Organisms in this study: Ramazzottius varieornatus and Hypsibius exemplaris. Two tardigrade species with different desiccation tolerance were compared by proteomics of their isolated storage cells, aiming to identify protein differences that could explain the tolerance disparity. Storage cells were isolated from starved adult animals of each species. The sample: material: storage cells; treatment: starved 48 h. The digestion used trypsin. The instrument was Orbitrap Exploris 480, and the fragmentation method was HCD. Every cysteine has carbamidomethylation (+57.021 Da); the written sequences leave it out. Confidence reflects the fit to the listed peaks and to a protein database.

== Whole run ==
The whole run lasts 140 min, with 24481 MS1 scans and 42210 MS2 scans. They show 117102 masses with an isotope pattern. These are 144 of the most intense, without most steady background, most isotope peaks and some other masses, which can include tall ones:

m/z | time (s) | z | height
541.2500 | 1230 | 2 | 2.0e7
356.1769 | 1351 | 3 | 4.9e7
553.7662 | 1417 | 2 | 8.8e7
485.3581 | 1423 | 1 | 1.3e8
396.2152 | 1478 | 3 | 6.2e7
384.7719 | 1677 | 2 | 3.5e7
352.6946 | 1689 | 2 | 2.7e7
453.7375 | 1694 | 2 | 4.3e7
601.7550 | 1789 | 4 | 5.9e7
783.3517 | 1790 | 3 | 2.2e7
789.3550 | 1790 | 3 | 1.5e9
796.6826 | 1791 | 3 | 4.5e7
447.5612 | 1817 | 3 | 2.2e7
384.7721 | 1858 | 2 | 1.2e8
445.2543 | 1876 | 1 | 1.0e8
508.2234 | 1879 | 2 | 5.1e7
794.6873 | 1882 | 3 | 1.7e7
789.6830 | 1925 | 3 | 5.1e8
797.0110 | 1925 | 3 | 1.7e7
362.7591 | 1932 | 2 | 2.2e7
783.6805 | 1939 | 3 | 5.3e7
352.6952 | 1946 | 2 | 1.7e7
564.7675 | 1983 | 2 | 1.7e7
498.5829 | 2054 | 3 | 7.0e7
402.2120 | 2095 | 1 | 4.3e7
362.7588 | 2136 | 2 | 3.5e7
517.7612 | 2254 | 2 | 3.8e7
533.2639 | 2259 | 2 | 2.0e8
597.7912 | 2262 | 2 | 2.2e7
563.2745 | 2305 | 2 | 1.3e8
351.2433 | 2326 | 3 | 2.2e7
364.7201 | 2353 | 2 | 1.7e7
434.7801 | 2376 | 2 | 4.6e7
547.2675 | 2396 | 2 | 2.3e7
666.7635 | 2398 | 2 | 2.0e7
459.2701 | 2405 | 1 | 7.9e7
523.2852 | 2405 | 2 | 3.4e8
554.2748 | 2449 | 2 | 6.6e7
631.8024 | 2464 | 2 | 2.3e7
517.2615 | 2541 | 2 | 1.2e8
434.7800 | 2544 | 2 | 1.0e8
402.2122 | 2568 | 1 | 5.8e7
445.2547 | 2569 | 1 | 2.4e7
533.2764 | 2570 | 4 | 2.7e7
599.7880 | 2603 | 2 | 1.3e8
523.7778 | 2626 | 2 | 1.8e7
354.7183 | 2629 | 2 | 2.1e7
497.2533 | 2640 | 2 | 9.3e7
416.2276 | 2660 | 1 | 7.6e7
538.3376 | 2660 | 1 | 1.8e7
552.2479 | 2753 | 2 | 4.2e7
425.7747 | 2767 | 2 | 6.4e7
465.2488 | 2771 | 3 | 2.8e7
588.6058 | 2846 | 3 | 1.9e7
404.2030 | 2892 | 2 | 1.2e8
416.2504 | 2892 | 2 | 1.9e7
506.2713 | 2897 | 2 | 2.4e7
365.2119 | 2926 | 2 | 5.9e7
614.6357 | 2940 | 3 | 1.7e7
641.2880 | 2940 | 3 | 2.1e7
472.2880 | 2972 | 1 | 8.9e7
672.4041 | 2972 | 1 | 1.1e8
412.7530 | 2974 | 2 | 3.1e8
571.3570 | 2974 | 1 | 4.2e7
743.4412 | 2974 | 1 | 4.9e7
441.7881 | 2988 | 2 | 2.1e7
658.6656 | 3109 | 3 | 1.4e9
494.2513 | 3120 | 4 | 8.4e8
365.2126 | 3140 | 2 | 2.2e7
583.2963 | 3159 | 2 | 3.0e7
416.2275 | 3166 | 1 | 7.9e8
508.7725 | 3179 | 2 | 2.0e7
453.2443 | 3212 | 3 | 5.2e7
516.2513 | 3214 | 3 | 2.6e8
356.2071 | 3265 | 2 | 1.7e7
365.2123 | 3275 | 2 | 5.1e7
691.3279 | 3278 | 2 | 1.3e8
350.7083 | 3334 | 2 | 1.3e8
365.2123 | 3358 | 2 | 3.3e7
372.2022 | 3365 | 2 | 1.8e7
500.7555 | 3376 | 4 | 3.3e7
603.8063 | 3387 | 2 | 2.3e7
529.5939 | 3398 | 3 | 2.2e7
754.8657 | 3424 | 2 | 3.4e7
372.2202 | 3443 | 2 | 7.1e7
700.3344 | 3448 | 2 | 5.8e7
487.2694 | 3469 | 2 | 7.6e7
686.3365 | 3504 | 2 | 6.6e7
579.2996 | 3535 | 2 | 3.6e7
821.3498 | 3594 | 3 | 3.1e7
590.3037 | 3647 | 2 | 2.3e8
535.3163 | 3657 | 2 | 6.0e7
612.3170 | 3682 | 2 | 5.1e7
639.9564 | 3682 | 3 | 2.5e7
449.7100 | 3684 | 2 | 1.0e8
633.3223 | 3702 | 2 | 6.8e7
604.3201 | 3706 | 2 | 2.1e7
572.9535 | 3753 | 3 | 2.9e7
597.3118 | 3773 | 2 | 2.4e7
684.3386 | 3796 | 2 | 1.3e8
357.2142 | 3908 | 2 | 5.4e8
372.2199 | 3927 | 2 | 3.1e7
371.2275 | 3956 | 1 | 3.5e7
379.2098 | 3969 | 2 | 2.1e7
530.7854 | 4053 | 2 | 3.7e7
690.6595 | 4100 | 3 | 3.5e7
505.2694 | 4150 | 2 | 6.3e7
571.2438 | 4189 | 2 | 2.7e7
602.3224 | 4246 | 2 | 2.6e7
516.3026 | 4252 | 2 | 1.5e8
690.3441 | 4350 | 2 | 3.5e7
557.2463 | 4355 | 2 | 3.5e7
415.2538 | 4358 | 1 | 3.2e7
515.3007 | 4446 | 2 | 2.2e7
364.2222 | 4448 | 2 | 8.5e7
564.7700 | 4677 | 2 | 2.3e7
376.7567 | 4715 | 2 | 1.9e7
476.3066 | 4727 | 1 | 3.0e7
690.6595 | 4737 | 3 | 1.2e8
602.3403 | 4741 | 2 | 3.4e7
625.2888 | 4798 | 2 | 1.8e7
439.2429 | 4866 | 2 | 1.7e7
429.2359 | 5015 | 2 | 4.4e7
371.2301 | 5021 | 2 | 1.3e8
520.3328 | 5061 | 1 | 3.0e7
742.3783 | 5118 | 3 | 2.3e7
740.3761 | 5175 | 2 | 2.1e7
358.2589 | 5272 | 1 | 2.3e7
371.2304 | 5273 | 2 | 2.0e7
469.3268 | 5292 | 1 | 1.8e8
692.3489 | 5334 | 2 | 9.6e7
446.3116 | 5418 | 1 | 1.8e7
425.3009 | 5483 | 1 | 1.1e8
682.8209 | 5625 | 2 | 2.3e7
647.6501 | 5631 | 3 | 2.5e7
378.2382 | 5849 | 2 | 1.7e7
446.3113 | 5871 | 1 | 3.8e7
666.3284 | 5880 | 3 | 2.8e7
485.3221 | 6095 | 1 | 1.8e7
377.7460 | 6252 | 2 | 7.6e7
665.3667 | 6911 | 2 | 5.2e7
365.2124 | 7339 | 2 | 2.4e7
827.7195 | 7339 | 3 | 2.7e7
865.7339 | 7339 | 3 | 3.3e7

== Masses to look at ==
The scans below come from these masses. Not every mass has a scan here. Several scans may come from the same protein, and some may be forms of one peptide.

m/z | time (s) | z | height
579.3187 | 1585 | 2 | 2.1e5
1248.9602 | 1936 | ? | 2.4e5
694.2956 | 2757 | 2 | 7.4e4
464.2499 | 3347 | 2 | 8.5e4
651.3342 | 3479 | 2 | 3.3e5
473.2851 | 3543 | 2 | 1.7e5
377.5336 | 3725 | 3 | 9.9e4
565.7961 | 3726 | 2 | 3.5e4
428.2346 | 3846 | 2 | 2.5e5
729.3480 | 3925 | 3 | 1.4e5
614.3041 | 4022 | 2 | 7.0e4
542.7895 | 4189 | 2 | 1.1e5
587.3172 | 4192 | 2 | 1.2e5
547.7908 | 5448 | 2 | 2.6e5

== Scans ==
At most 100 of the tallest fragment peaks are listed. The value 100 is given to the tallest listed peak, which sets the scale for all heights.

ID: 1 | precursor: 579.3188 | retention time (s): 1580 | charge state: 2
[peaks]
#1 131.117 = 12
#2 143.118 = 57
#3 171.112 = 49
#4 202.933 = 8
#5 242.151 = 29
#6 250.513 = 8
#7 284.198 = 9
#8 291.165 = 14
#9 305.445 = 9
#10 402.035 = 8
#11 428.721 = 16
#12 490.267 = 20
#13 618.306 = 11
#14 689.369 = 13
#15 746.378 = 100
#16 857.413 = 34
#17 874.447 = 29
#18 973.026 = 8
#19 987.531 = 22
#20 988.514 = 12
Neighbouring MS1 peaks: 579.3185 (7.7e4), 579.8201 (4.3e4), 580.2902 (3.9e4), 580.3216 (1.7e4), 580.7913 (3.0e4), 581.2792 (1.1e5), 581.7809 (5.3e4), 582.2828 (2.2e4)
Peptide candidates:
- AVLQGAQAQSGK, probability 0.99
Labelled peaks: y3 291.165 | y5 490.267 | y7 689.369 | y8 746.378 | y9 874.447 | y10 987.531 | b2 171.112 | b3 284.198 | y9-NH3 857.413 | y9-H2O(2+) 428.721 | a2 143.118 | LQ internal 242.151

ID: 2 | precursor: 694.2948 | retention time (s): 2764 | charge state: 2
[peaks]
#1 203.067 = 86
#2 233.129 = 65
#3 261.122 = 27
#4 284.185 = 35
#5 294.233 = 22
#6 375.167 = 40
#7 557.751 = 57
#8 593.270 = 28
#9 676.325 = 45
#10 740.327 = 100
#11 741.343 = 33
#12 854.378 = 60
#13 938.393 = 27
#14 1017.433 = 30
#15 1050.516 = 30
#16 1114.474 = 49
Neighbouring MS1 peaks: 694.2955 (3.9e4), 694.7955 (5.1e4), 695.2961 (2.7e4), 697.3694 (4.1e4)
Peptide candidates:
- SDAPYNPDYAM[Oxidation]K, probability 0.90
Labelled peaks: y6 740.327 | y7 854.378 | y8 1017.433 | y9 1114.474 | y9(2+) 557.751 | y10(2+) 593.270 | b2 203.067 | PY-CO internal 233.129 | PY internal 261.122 | PYN internal 375.167

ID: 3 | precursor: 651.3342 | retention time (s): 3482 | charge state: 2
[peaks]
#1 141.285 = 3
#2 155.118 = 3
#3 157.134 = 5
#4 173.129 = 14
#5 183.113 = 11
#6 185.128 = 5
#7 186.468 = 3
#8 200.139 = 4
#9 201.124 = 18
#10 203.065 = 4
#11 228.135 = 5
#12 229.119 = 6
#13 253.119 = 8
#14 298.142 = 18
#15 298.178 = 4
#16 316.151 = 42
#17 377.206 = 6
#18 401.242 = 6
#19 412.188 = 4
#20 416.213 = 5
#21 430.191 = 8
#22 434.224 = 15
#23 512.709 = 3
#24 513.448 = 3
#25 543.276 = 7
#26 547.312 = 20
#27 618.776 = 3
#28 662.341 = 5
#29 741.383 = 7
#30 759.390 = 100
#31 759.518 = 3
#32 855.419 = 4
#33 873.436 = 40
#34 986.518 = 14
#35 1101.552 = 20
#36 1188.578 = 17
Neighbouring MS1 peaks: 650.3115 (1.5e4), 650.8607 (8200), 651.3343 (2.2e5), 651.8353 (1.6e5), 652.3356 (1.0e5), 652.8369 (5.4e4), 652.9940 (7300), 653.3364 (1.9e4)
Peptide candidates:
- LSDLNPDIGTEK, probability 0.99
Labelled peaks: y3 377.206 | y4 434.224 | y5 547.312 | y6 662.341 | y7 759.390 | y8 873.436 | y9 986.518 | y10 1101.552 | y11 1188.578 | b2 201.124 | b3 316.151 | b5 543.276 | y4-H2O 416.213 | y7-H2O 741.383 | y8-H2O 855.419 | b2-H2O 183.113 | b3-H2O 298.142 | a2 173.129 | LN-CO internal 200.139 | SD internal 203.065 | LN internal 228.135 | DL internal 229.119 | SDLN internal 430.191

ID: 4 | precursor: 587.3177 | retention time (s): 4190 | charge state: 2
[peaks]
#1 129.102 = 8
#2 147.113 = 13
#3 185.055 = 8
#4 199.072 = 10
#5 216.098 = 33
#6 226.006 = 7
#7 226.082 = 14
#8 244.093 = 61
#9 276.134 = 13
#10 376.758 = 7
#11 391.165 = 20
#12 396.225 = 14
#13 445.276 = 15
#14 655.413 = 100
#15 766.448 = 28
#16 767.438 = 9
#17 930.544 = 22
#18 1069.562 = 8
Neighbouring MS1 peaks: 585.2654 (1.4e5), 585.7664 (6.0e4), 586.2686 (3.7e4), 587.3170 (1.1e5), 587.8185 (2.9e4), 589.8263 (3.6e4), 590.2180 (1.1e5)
Peptide candidates:
- NEFQPLGGAIK, probability 0.90
Labelled peaks: y1 147.113 | y5 445.276 | y7 655.413 | y9 930.544 | b2 244.093 | b3 391.165 | y1-H2O 129.102 | y8-NH3 766.448 | b2-H2O 226.082 | a2 216.098 | FQ internal 276.134 | QPLG internal 396.225

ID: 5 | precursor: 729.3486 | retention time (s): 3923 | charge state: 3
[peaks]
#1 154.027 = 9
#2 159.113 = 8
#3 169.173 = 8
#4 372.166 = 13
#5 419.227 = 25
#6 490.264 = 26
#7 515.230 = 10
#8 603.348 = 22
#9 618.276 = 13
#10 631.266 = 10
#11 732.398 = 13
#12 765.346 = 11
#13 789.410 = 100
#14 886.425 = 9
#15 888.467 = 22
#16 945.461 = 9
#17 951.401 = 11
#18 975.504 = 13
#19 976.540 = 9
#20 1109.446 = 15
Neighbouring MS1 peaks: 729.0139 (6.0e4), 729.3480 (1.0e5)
Peptide candidates:
- YAHVFM[Oxidation]ADTGTSVGEIAGQSK selected as M+1, probability 0.99
Labelled peaks: y4 419.227 | y5 490.264 | y6 603.348 | y7 732.398 | y8 789.410 | y9 888.467 | y10 975.504 | b3 372.166 | b6 765.346 | b8 951.401

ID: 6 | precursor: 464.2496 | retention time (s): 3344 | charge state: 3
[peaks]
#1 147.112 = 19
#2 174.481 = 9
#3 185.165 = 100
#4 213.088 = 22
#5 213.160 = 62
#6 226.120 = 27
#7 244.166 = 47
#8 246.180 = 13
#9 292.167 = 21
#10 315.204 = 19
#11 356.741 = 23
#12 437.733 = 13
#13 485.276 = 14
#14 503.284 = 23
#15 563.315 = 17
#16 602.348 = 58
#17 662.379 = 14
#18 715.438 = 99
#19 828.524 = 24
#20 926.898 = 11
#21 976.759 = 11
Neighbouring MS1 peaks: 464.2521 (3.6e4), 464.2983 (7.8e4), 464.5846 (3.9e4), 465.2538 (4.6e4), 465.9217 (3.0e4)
Peptide candidates:
- KYPQPDVTFAPK, probability 0.95
Labelled peaks: y1 147.112 | y2 244.166 | y3 315.204 | y5 563.315 | y6 662.379 | y8(2+) 437.733 | b2 292.167

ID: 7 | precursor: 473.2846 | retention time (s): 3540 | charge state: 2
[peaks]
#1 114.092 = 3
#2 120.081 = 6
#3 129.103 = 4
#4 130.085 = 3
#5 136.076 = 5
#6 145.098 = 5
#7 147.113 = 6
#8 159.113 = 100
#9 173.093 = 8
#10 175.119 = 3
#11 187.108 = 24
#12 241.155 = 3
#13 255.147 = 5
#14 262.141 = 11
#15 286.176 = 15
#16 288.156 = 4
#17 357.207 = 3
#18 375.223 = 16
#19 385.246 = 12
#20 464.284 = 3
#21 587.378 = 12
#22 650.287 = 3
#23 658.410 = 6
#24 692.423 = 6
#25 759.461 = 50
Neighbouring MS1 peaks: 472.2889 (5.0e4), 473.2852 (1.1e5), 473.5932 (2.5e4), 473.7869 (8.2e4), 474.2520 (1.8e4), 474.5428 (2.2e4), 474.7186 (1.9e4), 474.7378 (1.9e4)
Peptide candidates:
- SVTALVIDK, probability 0.99
Labelled peaks: y1 147.113 | y2 262.141 | y3 375.223 | y5 587.378 | y6 658.410 | y7 759.461 | b2 187.108 | b3 288.156 | y1-H2O 129.103 | y1-NH3 130.085 | a2 159.113 | parent-H2O(2+) 464.284 | TA-CO internal 145.098 | TA internal 173.093 | TAL internal 286.176 | VTAL internal 385.246

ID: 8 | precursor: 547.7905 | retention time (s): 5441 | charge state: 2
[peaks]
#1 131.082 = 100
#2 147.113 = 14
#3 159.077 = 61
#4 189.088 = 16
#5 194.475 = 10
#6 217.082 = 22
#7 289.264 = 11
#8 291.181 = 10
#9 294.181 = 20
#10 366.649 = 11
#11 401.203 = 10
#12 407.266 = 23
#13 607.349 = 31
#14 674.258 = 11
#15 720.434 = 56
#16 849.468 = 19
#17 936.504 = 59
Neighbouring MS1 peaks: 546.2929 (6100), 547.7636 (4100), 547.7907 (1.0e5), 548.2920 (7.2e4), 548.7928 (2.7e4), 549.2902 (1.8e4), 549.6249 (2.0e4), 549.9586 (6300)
Peptide candidates:
- SASELAELFK, probability 0.99
Labelled peaks: y1 147.113 | y2 294.181 | y3 407.266 | y5 607.349 | y6 720.434 | y7 849.468 | y8 936.504 | b2 159.077 | a2 131.082 | SE-CO internal 189.088 | SE internal 217.082 | ASEL internal 401.203

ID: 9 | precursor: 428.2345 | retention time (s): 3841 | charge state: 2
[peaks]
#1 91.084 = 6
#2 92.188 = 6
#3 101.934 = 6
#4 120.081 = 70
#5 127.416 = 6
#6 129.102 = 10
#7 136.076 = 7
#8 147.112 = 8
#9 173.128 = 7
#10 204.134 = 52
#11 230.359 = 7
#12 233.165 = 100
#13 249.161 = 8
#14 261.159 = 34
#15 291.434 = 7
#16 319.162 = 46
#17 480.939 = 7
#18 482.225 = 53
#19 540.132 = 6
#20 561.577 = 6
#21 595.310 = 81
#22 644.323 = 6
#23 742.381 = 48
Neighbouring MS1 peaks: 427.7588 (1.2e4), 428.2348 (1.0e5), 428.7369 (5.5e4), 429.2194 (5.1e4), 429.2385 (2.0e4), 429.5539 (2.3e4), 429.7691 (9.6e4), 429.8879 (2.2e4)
Peptide candidates:
- IFIYDGK, probability 0.99
Labelled peaks: y1 147.112 | y2 204.134 | y3 319.162 | y4 482.225 | y5 595.310 | y6 742.381 | b2 261.159 | y1-H2O 129.102 | a2 233.165 | immonium F 120.081 | immonium Y 136.076

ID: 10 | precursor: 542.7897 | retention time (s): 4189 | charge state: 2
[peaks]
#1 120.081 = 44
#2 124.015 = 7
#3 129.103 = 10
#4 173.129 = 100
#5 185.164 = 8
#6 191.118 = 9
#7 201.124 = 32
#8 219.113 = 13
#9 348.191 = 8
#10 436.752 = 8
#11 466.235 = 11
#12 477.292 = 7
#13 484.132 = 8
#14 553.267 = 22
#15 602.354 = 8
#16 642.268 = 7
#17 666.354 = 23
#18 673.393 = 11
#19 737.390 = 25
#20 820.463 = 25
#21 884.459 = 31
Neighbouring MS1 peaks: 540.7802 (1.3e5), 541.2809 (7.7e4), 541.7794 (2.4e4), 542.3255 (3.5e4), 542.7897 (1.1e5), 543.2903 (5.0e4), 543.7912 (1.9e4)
Peptide candidates:
- SIFALSTM[Oxidation]AK, probability 0.99
Labelled peaks: y4 466.235 | y5 553.267 | y6 666.354 | y7 737.390 | y8 884.459 | b2 201.124 | b3 348.191 | y1-H2O 129.103 | y6-CH4SO 602.354 | y7-CH4SO 673.393 | y8-CH4SO 820.463 | a2 173.129 | FA-CO internal 191.118 | FA internal 219.113 | immonium F 120.081

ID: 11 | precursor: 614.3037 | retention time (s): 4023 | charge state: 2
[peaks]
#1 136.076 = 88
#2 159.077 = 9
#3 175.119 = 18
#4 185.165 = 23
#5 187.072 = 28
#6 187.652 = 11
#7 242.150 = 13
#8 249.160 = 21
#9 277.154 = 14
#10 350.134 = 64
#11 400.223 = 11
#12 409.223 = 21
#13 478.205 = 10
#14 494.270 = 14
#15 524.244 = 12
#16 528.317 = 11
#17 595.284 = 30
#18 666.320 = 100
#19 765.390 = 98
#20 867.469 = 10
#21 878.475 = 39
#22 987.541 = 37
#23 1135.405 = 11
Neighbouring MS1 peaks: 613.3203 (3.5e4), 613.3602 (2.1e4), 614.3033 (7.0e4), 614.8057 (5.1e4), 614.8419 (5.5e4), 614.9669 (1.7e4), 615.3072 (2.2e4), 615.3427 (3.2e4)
Peptide candidates:
- GEYLVAADAYR, probability 0.99
Labelled peaks: y1 175.119 | y3 409.223 | y4 524.244 | y5 595.284 | y6 666.320 | y7 765.390 | y8 878.475 | b2 187.072 | b3 350.134 | a2 159.077 | VAA internal 242.150 | YL-CO internal 249.160 | YL internal 277.154 | immonium Y 136.076

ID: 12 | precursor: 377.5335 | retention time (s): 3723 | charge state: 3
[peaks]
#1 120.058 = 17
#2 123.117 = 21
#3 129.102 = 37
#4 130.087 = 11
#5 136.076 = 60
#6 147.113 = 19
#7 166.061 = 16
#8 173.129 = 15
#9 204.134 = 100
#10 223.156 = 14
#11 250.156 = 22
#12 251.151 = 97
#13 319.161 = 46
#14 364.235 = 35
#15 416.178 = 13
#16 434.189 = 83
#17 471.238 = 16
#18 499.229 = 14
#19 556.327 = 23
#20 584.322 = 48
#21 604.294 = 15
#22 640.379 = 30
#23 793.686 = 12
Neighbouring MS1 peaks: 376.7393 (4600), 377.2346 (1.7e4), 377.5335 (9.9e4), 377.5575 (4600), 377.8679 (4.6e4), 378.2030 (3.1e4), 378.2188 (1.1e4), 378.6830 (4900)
Peptide candidates:
- LHIYGLDDGK, probability 0.99
Labelled peaks: y1 147.113 | y2 204.134 | y3 319.161 | y4 434.189 | y6 604.294 | b2 251.151 | b3 364.235 | b5 584.322 | y1-H2O 129.102 | y1-NH3 130.087 | y4-H2O 416.178 | a2 223.156 | a5 556.327 | HIYG internal 471.238 | immonium Y 136.076

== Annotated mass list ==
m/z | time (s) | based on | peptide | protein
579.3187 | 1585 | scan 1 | AVLQGAQAQSGK | ATP synthase F1 subunit epsilon (A0A1W0WAR8)
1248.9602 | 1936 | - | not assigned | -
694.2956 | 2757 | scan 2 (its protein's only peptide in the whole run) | SDAPYNPDYAM[Oxidation]K | Ammonium transporter Rh type B (A0A1W0WPW2) (rests on one peptide)
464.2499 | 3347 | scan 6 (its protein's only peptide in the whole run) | KYPQPDVTFAPK | Chitin-binding type-2 domain-containing protein (A0A1W0X1G4) (rests on one peptide)
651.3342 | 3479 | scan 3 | LSDLNPDIGTEK | L-lactate dehydrogenase (A0A9X6NKL7)
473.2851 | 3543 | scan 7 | SVTALVIDK | Actin-interacting protein 1 (A0A1W0XFJ2)
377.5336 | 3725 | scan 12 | LHIYGLDDGK | Actin-interacting protein 1 (A0A1W0XFJ2)
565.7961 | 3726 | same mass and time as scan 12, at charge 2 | LHIYGLDDGK | Actin-interacting protein 1 (A0A1W0XFJ2)
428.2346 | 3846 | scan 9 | IFIYDGK | Actin-interacting protein 1 (A0A1W0XFJ2)
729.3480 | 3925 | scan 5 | YAHVFM[Oxidation]ADTGTSVGEIAGQSK selected as M+1 | Actin-interacting protein 1 (A0A1W0XFJ2)
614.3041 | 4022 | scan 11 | GEYLVAADAYR | Actin-interacting protein 1 (A0A1W0XFJ2)
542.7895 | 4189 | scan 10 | SIFALSTM[Oxidation]AK | L-lactate dehydrogenase (A0A9X6NKL7)
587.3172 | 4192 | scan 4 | NEFQPLGGAIK | Actin-interacting protein 1 (A0A1W0XFJ2)
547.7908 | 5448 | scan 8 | SASELAELFK | L-lactate dehydrogenase (A0A9X6NKL7)

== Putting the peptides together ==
- Scans 3, 8 and 10: 3 peptides of L-lactate dehydrogenase (BV898_16669, A0A9X6NKL7). These scans cover residues 217-228, 275-284 and 325-334 of its 338 residues.
- Scans 4, 5, 7, 9, 11 and 12: 6 peptides of Actin-interacting protein 1 (BV898_00289, A0A1W0XFJ2). These scans cover residues 96-106, 127-147, 213-219, 323-331, 485-494 and 517-527 of its 624 residues.